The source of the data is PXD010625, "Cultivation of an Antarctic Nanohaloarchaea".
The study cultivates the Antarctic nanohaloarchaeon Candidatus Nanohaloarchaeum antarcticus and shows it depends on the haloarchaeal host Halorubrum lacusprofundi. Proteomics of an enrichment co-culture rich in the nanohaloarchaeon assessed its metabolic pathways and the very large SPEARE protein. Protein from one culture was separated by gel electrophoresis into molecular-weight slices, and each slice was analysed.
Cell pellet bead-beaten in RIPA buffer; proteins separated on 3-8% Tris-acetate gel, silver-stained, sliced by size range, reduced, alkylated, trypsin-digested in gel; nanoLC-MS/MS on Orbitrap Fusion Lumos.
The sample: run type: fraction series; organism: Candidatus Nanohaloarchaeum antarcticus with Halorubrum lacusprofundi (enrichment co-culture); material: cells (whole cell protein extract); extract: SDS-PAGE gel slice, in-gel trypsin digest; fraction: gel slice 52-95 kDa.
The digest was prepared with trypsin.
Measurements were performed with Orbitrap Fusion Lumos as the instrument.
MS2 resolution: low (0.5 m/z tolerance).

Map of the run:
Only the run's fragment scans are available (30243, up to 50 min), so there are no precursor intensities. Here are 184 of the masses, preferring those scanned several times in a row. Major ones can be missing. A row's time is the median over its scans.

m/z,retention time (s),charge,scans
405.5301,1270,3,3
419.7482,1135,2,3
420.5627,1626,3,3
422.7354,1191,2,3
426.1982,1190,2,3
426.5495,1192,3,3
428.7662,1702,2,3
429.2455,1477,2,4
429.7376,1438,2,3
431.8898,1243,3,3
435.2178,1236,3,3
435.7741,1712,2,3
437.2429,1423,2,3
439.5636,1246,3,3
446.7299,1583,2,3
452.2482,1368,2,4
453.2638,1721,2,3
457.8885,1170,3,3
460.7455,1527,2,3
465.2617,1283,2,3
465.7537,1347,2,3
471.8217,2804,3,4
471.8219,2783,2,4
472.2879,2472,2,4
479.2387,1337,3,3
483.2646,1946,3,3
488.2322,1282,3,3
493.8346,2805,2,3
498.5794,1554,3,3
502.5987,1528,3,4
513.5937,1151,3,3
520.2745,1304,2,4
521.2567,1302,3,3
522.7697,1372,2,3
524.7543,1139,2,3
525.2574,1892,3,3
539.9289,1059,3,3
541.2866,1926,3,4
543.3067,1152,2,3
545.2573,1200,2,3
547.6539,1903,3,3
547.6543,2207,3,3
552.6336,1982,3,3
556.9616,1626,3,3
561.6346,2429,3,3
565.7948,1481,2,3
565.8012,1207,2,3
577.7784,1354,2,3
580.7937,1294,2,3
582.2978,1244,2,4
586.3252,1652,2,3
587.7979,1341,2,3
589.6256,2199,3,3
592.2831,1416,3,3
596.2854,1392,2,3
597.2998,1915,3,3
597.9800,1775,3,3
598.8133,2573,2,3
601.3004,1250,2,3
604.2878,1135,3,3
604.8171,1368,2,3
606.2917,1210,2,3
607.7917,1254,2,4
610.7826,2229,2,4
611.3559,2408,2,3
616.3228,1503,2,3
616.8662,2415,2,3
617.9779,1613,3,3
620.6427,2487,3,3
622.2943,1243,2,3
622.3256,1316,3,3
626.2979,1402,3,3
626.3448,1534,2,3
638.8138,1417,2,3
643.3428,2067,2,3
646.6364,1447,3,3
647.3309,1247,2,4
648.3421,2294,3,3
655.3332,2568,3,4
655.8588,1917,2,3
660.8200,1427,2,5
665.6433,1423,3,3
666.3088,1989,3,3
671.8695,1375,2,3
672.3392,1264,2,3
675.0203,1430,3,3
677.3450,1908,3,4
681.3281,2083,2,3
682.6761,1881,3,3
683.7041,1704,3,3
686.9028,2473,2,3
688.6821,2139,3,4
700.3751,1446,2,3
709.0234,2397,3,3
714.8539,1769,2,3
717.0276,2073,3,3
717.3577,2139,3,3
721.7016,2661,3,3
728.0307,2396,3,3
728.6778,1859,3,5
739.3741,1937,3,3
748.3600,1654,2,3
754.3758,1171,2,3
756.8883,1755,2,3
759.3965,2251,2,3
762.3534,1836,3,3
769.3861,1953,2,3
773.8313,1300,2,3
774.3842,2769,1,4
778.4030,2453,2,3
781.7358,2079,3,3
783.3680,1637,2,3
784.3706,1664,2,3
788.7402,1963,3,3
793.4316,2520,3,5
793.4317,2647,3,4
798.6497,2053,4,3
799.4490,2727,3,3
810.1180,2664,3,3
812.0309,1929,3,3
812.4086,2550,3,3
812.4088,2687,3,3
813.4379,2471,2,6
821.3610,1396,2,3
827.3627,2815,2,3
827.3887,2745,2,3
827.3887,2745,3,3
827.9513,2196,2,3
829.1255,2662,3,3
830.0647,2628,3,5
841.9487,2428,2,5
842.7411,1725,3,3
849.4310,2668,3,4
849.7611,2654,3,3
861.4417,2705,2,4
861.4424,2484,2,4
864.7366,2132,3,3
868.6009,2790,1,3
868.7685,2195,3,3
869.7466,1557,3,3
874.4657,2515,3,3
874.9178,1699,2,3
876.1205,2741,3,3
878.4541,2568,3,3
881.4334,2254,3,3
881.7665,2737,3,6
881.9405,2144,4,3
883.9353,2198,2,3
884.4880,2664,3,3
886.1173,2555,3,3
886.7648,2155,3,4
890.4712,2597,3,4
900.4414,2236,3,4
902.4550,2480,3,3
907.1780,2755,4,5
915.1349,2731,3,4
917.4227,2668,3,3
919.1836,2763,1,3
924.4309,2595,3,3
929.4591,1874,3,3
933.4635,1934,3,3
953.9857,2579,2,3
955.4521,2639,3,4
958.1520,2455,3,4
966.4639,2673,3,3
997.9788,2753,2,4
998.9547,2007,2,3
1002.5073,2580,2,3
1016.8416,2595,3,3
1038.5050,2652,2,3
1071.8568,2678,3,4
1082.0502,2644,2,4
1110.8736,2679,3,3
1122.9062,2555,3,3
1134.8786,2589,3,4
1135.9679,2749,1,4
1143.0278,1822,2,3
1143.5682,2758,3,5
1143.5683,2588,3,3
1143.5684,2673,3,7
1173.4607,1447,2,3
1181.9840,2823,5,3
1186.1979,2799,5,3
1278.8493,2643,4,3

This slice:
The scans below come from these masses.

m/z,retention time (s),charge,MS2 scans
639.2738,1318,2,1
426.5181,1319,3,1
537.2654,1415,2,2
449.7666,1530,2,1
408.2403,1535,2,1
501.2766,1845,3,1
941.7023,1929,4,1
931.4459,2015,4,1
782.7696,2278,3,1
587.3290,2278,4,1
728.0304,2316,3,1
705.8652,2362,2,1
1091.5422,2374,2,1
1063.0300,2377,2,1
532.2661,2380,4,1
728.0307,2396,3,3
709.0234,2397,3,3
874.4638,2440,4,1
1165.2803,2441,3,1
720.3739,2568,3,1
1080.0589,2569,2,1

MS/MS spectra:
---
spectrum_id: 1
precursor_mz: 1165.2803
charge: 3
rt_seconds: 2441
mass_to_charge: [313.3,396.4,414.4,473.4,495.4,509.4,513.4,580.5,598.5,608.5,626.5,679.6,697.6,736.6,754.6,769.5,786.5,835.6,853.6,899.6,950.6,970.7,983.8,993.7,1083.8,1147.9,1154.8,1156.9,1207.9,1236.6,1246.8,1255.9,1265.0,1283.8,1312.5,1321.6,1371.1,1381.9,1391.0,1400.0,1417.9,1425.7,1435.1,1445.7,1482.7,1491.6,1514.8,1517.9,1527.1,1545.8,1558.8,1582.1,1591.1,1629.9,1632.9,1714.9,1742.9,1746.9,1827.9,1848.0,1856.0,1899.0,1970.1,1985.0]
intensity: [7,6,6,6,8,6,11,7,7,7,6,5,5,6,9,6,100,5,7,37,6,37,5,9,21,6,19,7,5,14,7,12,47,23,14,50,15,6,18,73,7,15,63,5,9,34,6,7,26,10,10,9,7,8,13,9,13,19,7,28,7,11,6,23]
Proposed peptide: VTIQALAGVLGGTQSLHTNSFDEALALPSEQAVR (confidence 0.99)
Labelled peaks:
y7: 786.5
y28²⁺: 1435.1
y25²⁺: 1321.6
y24²⁺: 1265.0
y9: 970.7
y8: 899.6
y29²⁺: 1491.6
y17: 1848.0
y30²⁺: 1527.1
y12: 1283.8
y18: 1985.0
y10: 1083.8
y16: 1746.9
y11: 1154.8
y26²⁺: 1371.1
y25-H2O²⁺: 1312.5
y15: 1632.9
y24-H2O²⁺: 1255.9
b5: 513.4
y14: 1545.8
y31-H2O²⁺: 1582.1
b8: 754.6
b5-H2O: 495.4
b9: 853.6
a6: 598.5
b6-H2O: 608.5
y31²⁺: 1591.1
y30-H2O²⁺: 1517.9
b6: 626.5
a4: 414.4
b8-H2O: 736.6
y13-NH3: 1381.9
y7-NH3: 769.5
y4: 473.4
b7: 697.6
y22²⁺: 1207.9
b7-H2O: 679.6
b9-H2O: 835.6

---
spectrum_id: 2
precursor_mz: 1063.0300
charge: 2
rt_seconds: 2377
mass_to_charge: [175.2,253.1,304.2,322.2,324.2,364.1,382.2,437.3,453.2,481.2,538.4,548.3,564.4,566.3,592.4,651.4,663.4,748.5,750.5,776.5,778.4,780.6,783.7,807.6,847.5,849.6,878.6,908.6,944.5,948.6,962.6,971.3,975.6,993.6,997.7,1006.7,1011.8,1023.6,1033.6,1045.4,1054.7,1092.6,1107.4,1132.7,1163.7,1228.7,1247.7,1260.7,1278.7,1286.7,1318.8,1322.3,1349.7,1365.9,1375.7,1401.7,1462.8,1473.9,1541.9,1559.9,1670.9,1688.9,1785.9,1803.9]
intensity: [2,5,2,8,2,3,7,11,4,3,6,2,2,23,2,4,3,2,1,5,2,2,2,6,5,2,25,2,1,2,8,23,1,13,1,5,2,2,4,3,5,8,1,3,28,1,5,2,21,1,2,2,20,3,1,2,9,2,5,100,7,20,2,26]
Proposed peptide: LAHDEPLADAVDAGVSFIER (confidence 0.99)
Labelled peaks:
y15: 1559.9
y11: 1163.7
y17: 1803.9
y8: 878.6
y18²⁺: 971.3
b5: 566.3
y12: 1278.7
y13: 1349.7
y16: 1688.9
y9: 993.6
b4: 437.3
y14: 1462.8
b3: 322.2
b9: 962.6
y10: 1092.6
y16-H2O: 1670.9
a5: 538.4
y7: 807.6
b7: 776.5
b12: 1247.7
y15-H2O: 1541.9
y19²⁺: 1006.7
b8: 847.5
y5: 651.4
b10: 1033.6
b6: 663.4
b11: 1132.7
y17-H2O: 1785.9
b13: 1318.8
y12-H2O: 1260.7
y4: 564.4
b5-H2O: 548.3
y1: 175.2
b9-H2O: 944.5
b14: 1375.7
y6: 750.5

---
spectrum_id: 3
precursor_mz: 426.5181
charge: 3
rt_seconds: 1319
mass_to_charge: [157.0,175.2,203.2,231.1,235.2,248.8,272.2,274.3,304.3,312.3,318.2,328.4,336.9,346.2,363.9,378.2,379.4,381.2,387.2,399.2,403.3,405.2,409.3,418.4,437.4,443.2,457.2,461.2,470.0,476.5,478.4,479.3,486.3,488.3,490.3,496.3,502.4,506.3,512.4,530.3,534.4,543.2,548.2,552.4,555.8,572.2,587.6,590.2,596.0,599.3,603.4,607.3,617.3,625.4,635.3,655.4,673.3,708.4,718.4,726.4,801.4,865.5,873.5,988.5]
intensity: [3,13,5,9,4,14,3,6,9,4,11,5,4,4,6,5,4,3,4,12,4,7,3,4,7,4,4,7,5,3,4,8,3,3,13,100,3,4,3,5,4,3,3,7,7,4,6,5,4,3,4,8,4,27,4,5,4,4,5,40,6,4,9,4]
Proposed peptide: SSDDFTEPSHR (confidence 0.99)
Labelled peaks:
y4: 496.3
y6: 726.4
y5: 625.4
y4²⁺: 248.8
y1 or b2: 175.2
y3: 399.2
b6-H2O²⁺: 318.2
y7: 873.5
y5-H2O²⁺: 304.3
y4-NH3: 479.3
b4: 405.2
y7²⁺: 437.4
y6²⁺: 363.9
y8: 988.5
b6-H2O: 635.3
y2: 312.3
y10²⁺: 596.0
y3-H2O: 381.2

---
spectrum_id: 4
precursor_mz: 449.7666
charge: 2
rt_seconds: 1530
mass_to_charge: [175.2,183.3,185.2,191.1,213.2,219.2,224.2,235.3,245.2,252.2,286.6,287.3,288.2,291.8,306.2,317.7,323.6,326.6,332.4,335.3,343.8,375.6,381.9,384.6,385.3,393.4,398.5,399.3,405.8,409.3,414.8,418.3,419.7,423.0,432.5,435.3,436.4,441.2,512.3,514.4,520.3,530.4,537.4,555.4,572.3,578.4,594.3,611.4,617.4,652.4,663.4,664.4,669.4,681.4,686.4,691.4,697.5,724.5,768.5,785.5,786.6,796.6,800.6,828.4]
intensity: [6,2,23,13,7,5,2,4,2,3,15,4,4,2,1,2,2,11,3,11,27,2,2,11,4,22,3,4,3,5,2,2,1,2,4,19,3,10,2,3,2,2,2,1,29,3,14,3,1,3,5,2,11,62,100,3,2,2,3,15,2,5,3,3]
Proposed peptide: LVNHFIR (confidence 0.99)
Labelled peaks:
y5: 686.4
y4: 572.3
y5²⁺: 343.8
a2: 185.2
y6²⁺: 393.4
y3: 435.3
y6: 785.5
y4²⁺: 286.6
b5-NH3: 594.3
y5-NH3: 669.4
b2: 213.2
y1: 175.2
y2: 288.2
y6-NH3: 768.5
b5: 611.4
y6 iso1: 786.6

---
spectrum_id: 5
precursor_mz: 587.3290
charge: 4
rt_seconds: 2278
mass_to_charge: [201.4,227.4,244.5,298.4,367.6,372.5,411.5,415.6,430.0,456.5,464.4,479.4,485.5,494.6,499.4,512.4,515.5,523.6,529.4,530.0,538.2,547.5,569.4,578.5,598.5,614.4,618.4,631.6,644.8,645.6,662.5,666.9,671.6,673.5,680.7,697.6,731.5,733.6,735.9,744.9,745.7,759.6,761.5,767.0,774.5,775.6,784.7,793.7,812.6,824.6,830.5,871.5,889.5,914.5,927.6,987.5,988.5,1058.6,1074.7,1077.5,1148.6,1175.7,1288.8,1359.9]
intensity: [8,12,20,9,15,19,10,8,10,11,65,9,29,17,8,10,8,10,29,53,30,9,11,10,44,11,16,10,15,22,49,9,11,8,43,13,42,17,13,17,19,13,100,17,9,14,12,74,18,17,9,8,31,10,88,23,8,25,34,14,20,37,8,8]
Proposed peptide: FSAKLDVPEALTFDDVLLKPK (confidence 0.99)
Labelled peaks:
b7: 761.5
y8: 927.6
y14²⁺: 793.7
y8²⁺: 464.4
b10²⁺: 530.0
b6: 662.5
y5: 598.5
y12²⁺: 680.7
y10: 1175.7
y9: 1074.7
y9²⁺: 538.2
b5-H2O or y14³⁺: 529.4
y4 or b9-H2O²⁺: 485.5
b10: 1058.6
b9: 987.5
y7: 812.6
y13²⁺: 744.9
b9²⁺: 494.6
y11²⁺: 644.8
y6: 697.6
y13-H2O²⁺: 735.9
y14-H2O²⁺: 784.7
y12-H2O²⁺: 671.6
b8²⁺: 430.0
b5: 547.5
a8: 830.5
b9 iso1: 988.5
y11: 1288.8
y12: 1359.9

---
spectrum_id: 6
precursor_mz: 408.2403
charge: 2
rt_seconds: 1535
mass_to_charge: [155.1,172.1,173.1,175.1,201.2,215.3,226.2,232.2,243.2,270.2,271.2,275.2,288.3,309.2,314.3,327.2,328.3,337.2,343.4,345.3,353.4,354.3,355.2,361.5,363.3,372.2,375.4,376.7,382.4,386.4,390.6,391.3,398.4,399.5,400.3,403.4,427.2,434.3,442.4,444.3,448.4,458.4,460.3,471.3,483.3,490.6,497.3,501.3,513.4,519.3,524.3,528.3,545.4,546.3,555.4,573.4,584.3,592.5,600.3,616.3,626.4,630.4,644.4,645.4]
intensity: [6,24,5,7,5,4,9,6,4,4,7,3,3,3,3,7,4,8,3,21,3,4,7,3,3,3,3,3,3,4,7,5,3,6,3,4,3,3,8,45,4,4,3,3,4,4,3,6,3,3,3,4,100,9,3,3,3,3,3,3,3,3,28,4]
Proposed peptide: GNVTVLGR (confidence 0.99)
Labelled peaks:
y5: 545.4
y4: 444.3
y6: 644.4
b2: 172.1
y3: 345.3
y5 iso1: 546.3
y1: 175.1
b3: 271.2
y3-H2O: 327.2
y2: 232.2
b2-NH3: 155.1
y5-NH3: 528.3
a3: 243.2
y6 iso1: 645.4
b4: 372.2
y6-H2O: 626.4
b6: 584.3
b5: 471.3

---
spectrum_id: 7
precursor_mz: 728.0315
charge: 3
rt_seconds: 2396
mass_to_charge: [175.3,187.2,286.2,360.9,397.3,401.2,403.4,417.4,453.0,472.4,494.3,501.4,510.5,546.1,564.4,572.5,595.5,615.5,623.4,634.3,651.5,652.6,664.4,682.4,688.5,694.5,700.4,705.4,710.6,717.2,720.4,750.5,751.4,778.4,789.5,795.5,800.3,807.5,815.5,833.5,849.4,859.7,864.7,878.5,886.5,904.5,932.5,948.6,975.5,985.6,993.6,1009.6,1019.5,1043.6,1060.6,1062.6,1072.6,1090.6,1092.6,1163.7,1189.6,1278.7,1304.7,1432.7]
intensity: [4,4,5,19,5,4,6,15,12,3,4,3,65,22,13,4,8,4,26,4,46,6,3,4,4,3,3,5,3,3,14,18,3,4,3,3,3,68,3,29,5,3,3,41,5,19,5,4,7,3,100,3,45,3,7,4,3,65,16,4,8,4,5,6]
Proposed peptide: LAH[Carbamidomethyl]DEPLADAVDAGVSFIER (confidence 0.45) or LAHD[Carbamidomethyl]EPLADAVDAGVSFIER (confidence 0.25) or something else (confidence 0.30)
Labelled peaks, taking the likeliest candidate:
y9: 993.6
y7: 807.5
b10: 1090.6
b9²⁺: 510.5
y5: 651.5
b9: 1019.5
y8: 878.5
b7: 833.5
b5: 623.4
b10²⁺: 546.1
b8: 904.5
b6²⁺: 360.9
y6: 750.5
y10: 1092.6
y3 or b7²⁺: 417.4
b6: 720.4
y4: 564.4
b8²⁺: 453.0
b11: 1189.6
b11²⁺: 595.5
y9-H2O: 975.5
y5 iso1: 652.6
b14: 1432.7
b12: 1304.7
b8-H2O: 886.5
y2-H2O: 286.2
y12: 1278.7
y11: 1163.7
b4: 494.3
y5-NH3: 634.3
b13²⁺: 688.5
y1: 175.3
b10-H2O: 1072.6
y7-H2O: 789.5
b7-H2O: 815.5
y6 iso1: 751.4

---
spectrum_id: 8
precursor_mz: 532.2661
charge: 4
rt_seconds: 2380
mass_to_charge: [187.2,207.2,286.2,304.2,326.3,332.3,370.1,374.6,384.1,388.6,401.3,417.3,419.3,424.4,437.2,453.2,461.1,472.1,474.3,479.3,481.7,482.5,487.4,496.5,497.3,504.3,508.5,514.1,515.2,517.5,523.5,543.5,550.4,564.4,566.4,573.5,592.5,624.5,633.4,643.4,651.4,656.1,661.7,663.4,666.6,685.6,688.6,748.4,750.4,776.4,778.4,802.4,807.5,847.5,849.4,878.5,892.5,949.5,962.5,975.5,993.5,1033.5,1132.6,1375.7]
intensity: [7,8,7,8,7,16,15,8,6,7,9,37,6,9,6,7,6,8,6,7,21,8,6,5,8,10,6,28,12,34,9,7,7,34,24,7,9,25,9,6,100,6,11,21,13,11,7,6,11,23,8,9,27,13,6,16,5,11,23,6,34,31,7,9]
Proposed peptide: LAHDEPLADAVDAGVSFIER via the M+1 peak (confidence 0.90)
Labelled peaks:
y5: 651.4
y3: 417.3
y9: 993.5
y4: 564.4
b10²⁺: 517.5
b10: 1033.5
y7: 807.5
b12²⁺: 624.5
b5: 566.4
b7: 776.4
b9: 962.5
b6: 663.4
b9²⁺: 481.7
y8: 878.5
b6²⁺: 332.3
b8: 847.5
y13-H2O²⁺: 666.6
y6: 750.4
b14: 1375.7
y5-H2O: 633.4
b8²⁺: 424.4
y2: 304.2
y9²⁺: 497.3
b11: 1132.6
y5²⁺: 326.3
y11-H2O²⁺: 573.5
b14²⁺: 688.6
y2-H2O: 286.2
b4-H2O: 419.3
b4: 437.2
y9-H2O: 975.5

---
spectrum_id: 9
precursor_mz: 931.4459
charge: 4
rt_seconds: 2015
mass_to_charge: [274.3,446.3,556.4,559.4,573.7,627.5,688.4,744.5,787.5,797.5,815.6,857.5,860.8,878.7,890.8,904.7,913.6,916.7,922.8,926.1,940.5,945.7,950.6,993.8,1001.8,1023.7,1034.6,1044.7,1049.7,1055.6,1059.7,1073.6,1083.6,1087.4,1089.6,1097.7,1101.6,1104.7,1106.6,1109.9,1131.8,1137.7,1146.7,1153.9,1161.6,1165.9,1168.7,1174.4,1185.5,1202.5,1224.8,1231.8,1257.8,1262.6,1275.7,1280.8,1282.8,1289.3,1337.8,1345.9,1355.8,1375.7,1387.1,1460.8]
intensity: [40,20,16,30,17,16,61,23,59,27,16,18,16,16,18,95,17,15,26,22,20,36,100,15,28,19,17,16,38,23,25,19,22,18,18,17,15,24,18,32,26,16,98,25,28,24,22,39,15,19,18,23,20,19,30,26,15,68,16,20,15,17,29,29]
Proposed peptide: GM[Oxidation]QEVVDEKETIETDIGDKEGQEPVYVELGDVR (confidence 0.99)
Labelled peaks:
y8: 950.6
y10: 1146.7
b23²⁺: 1289.3
y6: 688.4
y7: 787.5
y2: 274.3
y21²⁺: 1174.4
y9: 1049.7
y17²⁺: 945.7
y20²⁺: 1109.9
y11: 1275.7
y5: 559.4
y13: 1460.8
b25²⁺: 1387.1
b10: 1161.6
y19²⁺: 1059.7
y4: 446.3
y11-H2O: 1257.8
b11: 1262.6
b22²⁺: 1224.8
b12: 1375.7

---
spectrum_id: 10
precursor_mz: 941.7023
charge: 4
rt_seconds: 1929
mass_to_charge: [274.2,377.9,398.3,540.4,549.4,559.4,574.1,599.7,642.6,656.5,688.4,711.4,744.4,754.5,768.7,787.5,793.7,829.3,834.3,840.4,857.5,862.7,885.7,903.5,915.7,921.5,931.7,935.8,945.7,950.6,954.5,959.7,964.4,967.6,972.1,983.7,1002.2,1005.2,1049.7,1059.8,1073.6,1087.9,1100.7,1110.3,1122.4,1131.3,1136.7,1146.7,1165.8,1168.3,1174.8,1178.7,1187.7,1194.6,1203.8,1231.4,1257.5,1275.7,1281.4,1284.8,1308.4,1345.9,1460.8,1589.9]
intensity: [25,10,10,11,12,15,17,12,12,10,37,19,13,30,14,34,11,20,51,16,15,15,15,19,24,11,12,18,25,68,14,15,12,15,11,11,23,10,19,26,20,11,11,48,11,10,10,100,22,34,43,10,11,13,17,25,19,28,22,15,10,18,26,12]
Proposed peptide: GMQEVVD[Carbamidomethyl]EKETIETDIGDKEGQEPVYVELGDVR (confidence 0.15) or GMQEVVDEK[Carbamidomethyl]ETIETDIGDKEGQEPVYVELGDVR (confidence 0.15) or GM[Carbamidomethyl]QEVVDEKETIETDIGDKEGQEPVYVELGDVR (confidence 0.10) or GMQE[Carbamidomethyl]VVDEKETIETDIGDKEGQEPVYVELGDVR (confidence 0.10) or something else (confidence 0.50)
Labelled peaks, taking the likeliest candidate:
y10: 1146.7
y8: 950.6
y20²⁺: 1110.3
y21²⁺: 1174.8
y6: 688.4
y7: 787.5
y11: 1275.7
y13: 1460.8
y19²⁺: 1059.8
y22²⁺: 1231.4
y17²⁺: 945.7
y2: 274.2
y18²⁺: 1002.2
y21-H2O²⁺: 1165.8
b9: 1073.6
y9: 1049.7
y10²⁺: 574.1
y5: 559.4
y14: 1589.9
y26³⁺: 983.7

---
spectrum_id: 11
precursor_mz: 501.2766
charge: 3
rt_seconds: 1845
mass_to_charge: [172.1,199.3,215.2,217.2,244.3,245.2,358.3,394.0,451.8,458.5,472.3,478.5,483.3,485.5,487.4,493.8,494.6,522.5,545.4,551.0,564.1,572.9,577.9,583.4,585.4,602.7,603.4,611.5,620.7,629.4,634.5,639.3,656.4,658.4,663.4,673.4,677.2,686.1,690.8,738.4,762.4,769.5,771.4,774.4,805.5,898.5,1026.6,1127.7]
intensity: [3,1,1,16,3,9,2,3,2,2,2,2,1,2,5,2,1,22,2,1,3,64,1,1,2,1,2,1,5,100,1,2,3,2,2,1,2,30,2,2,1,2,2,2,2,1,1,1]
Proposed peptide: MLITGAELADGRVR (confidence 0.99)
Labelled peaks:
y12²⁺: 629.4
y11²⁺: 572.9
y13²⁺: 686.1
y10²⁺: 522.5
a2: 217.2
b2: 245.2
y4: 487.4
y6-NH3: 656.4
y4²⁺: 244.3
y7²⁺: 394.0
y5-NH3: 585.4
y8²⁺: 458.5

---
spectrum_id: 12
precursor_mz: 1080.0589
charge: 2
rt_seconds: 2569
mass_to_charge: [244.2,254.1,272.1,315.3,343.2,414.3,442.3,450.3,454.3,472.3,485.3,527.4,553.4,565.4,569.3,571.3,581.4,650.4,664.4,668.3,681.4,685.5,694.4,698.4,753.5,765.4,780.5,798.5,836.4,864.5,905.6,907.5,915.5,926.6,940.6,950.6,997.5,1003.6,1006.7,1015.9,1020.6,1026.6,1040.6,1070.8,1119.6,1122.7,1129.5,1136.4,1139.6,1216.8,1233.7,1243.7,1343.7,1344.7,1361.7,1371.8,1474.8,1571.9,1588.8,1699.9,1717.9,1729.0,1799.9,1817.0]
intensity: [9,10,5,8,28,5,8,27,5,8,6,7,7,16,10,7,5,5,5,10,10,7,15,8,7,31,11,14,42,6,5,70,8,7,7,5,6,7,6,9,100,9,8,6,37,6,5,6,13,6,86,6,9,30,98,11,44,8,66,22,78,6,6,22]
Proposed peptide: unassigned

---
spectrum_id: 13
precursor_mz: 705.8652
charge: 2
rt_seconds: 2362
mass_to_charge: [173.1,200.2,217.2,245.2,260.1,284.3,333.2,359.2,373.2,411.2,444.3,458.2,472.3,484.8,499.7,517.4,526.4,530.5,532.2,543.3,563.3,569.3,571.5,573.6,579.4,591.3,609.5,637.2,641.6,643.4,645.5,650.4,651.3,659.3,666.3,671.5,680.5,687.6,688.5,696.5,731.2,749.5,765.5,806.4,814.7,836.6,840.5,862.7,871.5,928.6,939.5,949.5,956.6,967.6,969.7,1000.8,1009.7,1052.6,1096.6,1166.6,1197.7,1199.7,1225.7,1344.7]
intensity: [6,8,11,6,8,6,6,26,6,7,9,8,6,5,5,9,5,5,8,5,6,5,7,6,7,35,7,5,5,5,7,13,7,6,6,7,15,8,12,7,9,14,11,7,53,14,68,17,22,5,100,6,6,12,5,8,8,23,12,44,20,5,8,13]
Proposed peptide: MLNIVC[Carbamidomethyl]YALSAR (confidence 0.99)
Labelled peaks:
y8: 939.5
y7: 840.5
y10: 1166.6
b3: 359.2
y9: 1052.6
y6: 680.5
a2: 217.2
y5: 517.4
a4: 444.3
b5: 571.5
b2: 245.2
y3: 333.2
b4: 472.3
a5: 543.3

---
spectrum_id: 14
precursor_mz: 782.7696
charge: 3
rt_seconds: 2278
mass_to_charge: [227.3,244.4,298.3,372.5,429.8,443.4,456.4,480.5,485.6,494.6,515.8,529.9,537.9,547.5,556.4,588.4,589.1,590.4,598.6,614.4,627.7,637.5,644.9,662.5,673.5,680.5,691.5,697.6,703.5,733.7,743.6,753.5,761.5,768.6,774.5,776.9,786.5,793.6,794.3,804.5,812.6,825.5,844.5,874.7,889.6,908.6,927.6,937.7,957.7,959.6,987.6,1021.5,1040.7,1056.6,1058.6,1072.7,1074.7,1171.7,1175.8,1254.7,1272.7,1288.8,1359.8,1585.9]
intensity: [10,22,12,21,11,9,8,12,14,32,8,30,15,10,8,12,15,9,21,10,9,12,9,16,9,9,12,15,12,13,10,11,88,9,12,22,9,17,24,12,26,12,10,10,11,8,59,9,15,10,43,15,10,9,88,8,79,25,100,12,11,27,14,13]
Same neutral mass as scan 5, in a different charge state and at about the same time. The peaks in common include that scan's y7, y8, y9, y10, y11, y11²⁺, y12 and y14²⁺.
Proposed peptide: FSAKLDVPEALTFDDVLLKPK (confidence 0.99)
Labelled peaks:
y10: 1175.8
b10: 1058.6
b7: 761.5
y9: 1074.7
y8: 927.6
b9: 987.6
b9²⁺: 494.6
b10²⁺: 529.9
y11: 1288.8
y7: 812.6
b11: 1171.7
y2: 244.4
parent-H2O³⁺: 776.9
y5: 598.6
y3: 372.5
y14²⁺: 793.6
b6: 662.5
y18²⁺: 1021.5
y6: 697.6
y12: 1359.8
y14: 1585.9
y10²⁺: 588.4
b12-H2O: 1254.7
b15²⁺: 825.5
b12: 1272.7
b8²⁺: 429.8
b10-H2O: 1040.7
b7-H2O: 743.6
b5: 547.5
y19²⁺ or y9-H2O: 1056.6
y11²⁺: 644.9
y12²⁺ or y6-NH3: 680.5

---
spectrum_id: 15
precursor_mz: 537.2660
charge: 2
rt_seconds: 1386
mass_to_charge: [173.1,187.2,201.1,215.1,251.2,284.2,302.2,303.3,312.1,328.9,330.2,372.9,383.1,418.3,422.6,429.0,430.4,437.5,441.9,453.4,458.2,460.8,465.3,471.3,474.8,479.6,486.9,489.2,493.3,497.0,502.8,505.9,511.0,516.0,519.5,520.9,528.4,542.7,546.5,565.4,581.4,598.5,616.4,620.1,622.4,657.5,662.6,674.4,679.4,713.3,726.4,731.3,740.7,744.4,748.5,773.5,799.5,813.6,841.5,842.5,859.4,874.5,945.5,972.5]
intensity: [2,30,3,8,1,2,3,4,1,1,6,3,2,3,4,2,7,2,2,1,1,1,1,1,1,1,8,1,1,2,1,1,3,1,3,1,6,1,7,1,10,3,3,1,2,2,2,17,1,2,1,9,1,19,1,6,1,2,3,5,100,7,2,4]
Proposed peptide: TIDYYDRK (confidence 0.95)
Labelled peaks:
y6: 859.4
a2: 187.2
y5: 744.4
y4: 581.4
b2: 215.1
y7²⁺: 486.9
y6²⁺: 430.4
parent-H2O²⁺: 528.4
b3: 330.2
y6-NH3: 842.5
y2: 303.3
y7: 972.5
y3: 418.3
y6-H2O: 841.5
y5²⁺: 372.9
a3: 302.2

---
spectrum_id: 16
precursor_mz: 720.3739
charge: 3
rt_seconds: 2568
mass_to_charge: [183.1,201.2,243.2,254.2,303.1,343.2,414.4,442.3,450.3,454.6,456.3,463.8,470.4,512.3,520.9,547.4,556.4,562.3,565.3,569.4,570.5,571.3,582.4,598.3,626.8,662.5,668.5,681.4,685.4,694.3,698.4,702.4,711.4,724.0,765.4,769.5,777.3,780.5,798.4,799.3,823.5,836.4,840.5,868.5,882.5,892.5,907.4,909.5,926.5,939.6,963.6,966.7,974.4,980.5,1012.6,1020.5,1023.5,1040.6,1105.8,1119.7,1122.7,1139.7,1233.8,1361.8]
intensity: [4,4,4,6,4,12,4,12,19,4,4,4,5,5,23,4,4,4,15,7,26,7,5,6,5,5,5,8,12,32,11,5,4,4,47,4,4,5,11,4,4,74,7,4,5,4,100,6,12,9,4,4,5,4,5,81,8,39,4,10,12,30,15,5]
Proposed peptide: no peptide assigned

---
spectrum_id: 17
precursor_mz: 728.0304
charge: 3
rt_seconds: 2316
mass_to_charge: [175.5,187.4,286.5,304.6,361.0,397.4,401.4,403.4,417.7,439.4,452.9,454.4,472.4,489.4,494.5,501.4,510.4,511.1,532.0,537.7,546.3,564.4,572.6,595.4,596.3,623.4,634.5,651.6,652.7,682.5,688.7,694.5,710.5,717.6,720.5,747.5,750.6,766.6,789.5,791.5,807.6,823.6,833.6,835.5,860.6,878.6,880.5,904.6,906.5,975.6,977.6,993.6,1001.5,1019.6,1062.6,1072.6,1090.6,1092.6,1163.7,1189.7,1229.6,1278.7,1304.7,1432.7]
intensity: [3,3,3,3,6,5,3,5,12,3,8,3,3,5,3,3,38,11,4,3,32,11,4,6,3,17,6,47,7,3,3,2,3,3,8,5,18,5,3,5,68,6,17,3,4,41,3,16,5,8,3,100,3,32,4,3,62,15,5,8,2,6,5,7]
Proposed peptide: LAH[Carbamidomethyl]DEPLADAVDAGVSFIER (confidence 0.45) or LAHD[Carbamidomethyl]EPLADAVDAGVSFIER (confidence 0.20) or LAHDE[Carbamidomethyl]PLADAVDAGVSFIER (confidence 0.05) or something else (confidence 0.30)
Labelled peaks, taking the likeliest candidate:
y9: 993.6
y7: 807.6
b10: 1090.6
y5: 651.6
y8: 878.6
b9²⁺: 510.4
b9: 1019.6
y6: 750.6
b5: 623.4
b7: 833.6
b8: 904.6
y10: 1092.6
b7²⁺: 417.7
y4: 564.4
b8²⁺: 452.9
b6: 720.5
b11: 1189.7
y9-H2O: 975.6
y5 iso1: 652.7
b14: 1432.7
y12: 1278.7
y5-NH3: 634.5
b12: 1304.7
b15²⁺: 766.6
y11: 1163.7
y8-H2O: 860.6
b10-H2O: 1072.6
b13²⁺: 688.7
b4: 494.5
y7-H2O: 789.5
b9-H2O: 1001.5

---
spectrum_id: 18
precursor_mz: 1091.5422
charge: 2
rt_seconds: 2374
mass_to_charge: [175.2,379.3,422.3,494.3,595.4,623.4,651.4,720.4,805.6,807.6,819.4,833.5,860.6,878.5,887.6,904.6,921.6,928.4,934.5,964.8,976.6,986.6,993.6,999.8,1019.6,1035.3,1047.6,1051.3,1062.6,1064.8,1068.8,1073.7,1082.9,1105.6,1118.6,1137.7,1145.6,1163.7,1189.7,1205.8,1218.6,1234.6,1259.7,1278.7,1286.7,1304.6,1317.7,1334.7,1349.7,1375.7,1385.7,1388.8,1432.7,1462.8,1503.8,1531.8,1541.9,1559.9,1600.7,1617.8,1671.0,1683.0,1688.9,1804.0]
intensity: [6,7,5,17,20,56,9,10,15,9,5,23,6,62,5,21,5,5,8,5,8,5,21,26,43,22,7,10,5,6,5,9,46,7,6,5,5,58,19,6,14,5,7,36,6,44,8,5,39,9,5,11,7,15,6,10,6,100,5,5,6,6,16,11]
Proposed peptide: unassigned

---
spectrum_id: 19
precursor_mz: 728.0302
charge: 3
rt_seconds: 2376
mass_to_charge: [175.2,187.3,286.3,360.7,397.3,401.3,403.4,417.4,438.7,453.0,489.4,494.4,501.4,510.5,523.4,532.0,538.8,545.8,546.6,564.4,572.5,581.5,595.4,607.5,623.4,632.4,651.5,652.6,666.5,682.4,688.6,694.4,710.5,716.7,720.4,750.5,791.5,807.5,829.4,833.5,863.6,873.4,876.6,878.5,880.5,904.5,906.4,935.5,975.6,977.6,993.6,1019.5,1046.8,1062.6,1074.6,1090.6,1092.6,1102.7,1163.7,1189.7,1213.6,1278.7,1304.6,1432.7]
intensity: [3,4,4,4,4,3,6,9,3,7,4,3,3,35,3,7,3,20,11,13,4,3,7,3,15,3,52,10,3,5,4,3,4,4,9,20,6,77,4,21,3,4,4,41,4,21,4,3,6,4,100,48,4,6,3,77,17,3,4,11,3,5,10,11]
Proposed peptide: LAH[Carbamidomethyl]DEPLADAVDAGVSFIER (confidence 0.45) or LAHD[Carbamidomethyl]EPLADAVDAGVSFIER (confidence 0.20) or LAHDE[Carbamidomethyl]PLADAVDAGVSFIER (confidence 0.05) or something else (confidence 0.30)
Labelled peaks, taking the likeliest candidate:
y9: 993.6
b10: 1090.6
y7: 807.5
y5: 651.5
b9: 1019.5
y8: 878.5
b9²⁺: 510.5
b7: 833.5
b8: 904.5
b10²⁺: 545.8
y6: 750.5
y10: 1092.6
b5: 623.4
y4: 564.4
b14: 1432.7
b11: 1189.7
b12: 1304.6
y5 iso1: 652.6
y3 or b7²⁺: 417.4
b6: 720.4
b8²⁺: 453.0
y9-H2O: 975.6
y12: 1278.7
y11: 1163.7
b13²⁺: 688.6
y2-H2O: 286.3
b6²⁺: 360.7
y10-H2O: 1074.6
y1: 175.2
b4: 494.4

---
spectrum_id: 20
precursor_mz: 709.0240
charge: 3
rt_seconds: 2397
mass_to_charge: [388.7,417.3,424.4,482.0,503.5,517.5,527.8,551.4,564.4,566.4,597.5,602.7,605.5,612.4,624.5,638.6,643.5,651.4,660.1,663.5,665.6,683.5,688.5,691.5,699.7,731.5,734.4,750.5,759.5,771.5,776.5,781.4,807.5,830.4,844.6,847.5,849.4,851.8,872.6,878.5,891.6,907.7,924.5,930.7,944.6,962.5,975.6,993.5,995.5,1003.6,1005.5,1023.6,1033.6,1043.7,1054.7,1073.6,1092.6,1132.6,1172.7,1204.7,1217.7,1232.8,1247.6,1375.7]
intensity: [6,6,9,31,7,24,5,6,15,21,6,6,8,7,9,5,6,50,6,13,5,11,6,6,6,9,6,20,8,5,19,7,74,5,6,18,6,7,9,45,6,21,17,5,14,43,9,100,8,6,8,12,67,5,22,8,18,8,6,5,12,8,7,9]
The same neutral mass as scan 2, at another charge and at about the same time. Recurring here: scan 2's b14, y4, y5, y6, y7, y8, y9 and y10.
Proposed peptide: LAHDEPLADAVDAGVSFIER (confidence 0.99)
Labelled peaks:
y9: 993.5
y7: 807.5
b10: 1033.6
y5: 651.4
y8: 878.5
b9: 962.5
b9²⁺: 482.0
b10²⁺: 517.5
b5: 566.4
y6: 750.5
b7: 776.5
b8: 847.5
y10: 1092.6
y4: 564.4
b9-H2O: 944.6
b6: 663.5
y9-H2O: 975.6
b14: 1375.7
b8²⁺: 424.4
b12²⁺: 624.5
b11: 1132.6
b16²⁺: 781.4
b12: 1247.6
b13²⁺: 660.1
y3: 417.3
b14²⁺: 688.5
y15-H2O²⁺: 771.5

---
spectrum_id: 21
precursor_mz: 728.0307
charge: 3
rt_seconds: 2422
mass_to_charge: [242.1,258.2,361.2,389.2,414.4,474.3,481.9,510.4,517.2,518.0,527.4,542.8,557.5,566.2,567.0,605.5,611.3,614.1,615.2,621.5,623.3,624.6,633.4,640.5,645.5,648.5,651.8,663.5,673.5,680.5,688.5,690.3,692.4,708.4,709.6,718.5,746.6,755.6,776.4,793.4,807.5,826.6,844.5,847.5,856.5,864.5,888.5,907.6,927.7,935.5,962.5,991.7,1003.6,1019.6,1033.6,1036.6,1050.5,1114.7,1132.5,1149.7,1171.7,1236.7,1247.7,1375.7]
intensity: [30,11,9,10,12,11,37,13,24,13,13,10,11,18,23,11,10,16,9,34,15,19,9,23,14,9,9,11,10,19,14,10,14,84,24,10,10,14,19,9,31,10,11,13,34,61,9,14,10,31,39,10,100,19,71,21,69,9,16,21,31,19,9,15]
Compared with scan 20, the neutral mass is about 57.02 Da heavier. The peaks in common include scan 20's b9²⁺, b10, b10²⁺, b11, b12, b12²⁺, b14 and b14²⁺. Moved by the same mass: scan 20's y3 to 474.3, y4 to 621.5, y5 to 708.4, y6 to 807.5, y7 to 864.5.
Proposed peptide: LAHDEPLADAVDAGVSFIE[Carbamidomethyl]R (confidence 0.75) or something else (confidence 0.25)
Labelled peaks:
y5: 708.4
b10: 1033.6
y9: 1050.5
y7: 864.5
b9: 962.5
b9²⁺: 481.9
y4: 621.5
y6: 807.5
y8: 935.5
b10²⁺: 517.2
y5 iso1: 709.6
b11²⁺: 567.0
y10: 1149.7
b7: 776.4
b12²⁺: 624.6
b11: 1132.5
b14: 1375.7
b14²⁺: 688.5
b8: 847.5
y3: 474.3
y5-H2O or y19³⁺: 690.3
y2: 361.2
b12: 1247.7

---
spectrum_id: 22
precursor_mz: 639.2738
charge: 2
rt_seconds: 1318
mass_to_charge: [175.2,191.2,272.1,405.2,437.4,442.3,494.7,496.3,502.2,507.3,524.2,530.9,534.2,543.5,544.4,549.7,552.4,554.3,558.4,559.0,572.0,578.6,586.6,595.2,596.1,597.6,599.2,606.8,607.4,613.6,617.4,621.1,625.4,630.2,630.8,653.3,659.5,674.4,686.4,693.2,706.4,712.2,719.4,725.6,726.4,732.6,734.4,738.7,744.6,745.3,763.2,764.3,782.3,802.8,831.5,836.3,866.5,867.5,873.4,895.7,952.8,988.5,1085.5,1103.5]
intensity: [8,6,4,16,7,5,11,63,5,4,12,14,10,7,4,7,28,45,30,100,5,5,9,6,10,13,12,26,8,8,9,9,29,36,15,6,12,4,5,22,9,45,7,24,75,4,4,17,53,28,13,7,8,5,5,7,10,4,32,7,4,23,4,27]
The same neutral mass as scan 3, in a different charge state and at about the same time. Recurring here: scan 3's b4, y4, y5, y6, y7, y7²⁺, y8 and y10²⁺.
Proposed peptide: SSDDFTEPSHR (confidence 0.99)
Labelled peaks:
y6: 726.4
y4: 496.3
parent-H2O²⁺: 630.2
y7: 873.4
y5: 625.4
y9 or b10: 1103.5
y8: 988.5
b4: 405.2
a5: 524.2
y8²⁺: 494.7
b5-H2O: 534.2
y10²⁺: 596.1
y1 or b2: 175.2
y5-H2O: 607.4
b7: 782.3
y7²⁺: 437.4
b6: 653.3
b3-H2O: 272.1

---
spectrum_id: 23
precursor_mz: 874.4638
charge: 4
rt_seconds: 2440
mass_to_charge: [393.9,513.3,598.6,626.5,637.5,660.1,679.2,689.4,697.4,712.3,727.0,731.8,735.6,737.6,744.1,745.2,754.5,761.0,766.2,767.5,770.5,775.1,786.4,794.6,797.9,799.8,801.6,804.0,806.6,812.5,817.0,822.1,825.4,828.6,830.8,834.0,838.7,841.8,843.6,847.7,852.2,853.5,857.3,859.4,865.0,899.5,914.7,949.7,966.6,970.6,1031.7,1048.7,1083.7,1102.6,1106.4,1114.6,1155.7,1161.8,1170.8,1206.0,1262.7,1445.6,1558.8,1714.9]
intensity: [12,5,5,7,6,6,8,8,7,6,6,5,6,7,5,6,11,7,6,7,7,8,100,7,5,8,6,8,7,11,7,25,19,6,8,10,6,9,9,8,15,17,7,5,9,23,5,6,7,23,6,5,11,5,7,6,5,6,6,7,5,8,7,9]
Proposed peptide: VTIQALAGVLGGTQSLHTNSFDEALALPSEQAVR via the M+1 peak (confidence 0.90)
Labelled peaks:
y7: 786.4
y8: 899.5
y9: 970.6
b9: 853.5
y7²⁺: 393.9
b8: 754.5
y10: 1083.7
y24³⁺: 843.6
y6: 689.4
b22²⁺: 1106.4
b6: 626.5
y15²⁺: 817.0
b7: 697.4
b23²⁺: 1170.8
b21²⁺: 1048.7
b5: 513.3
b25²⁺: 1262.7

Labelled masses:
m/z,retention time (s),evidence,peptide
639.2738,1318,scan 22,SSDDFTEPSHR
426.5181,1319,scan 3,SSDDFTEPSHR
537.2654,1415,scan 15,TIDYYDRK
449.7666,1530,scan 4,LVNHFIR
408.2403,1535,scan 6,GNVTVLGR
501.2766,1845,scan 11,MLITGAELADGRVR
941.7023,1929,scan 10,GMQEVVD[Carbamidomethyl]EKETIETDIGDKEGQEPVYVELGDVR (only a guess)
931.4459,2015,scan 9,GM[Oxidation]QEVVDEKETIETDIGDKEGQEPVYVELGDVR
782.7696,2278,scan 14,FSAKLDVPEALTFDDVLLKPK
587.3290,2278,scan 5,FSAKLDVPEALTFDDVLLKPK
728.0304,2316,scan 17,LAH[Carbamidomethyl]DEPLADAVDAGVSFIER (only a guess)
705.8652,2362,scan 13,MLNIVC[Carbamidomethyl]YALSAR
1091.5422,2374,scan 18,no label
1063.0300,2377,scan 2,LAHDEPLADAVDAGVSFIER
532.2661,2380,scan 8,LAHDEPLADAVDAGVSFIER via the M+1 peak
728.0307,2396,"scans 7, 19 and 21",LAHDEPLADAVDAGVSFIE[Carbamidomethyl]R (uncertain)
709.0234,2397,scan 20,LAHDEPLADAVDAGVSFIER
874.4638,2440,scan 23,VTIQALAGVLGGTQSLHTNSFDEALALPSEQAVR via the M+1 peak
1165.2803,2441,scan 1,VTIQALAGVLGGTQSLHTNSFDEALALPSEQAVR
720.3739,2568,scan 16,no label
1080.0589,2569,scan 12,no label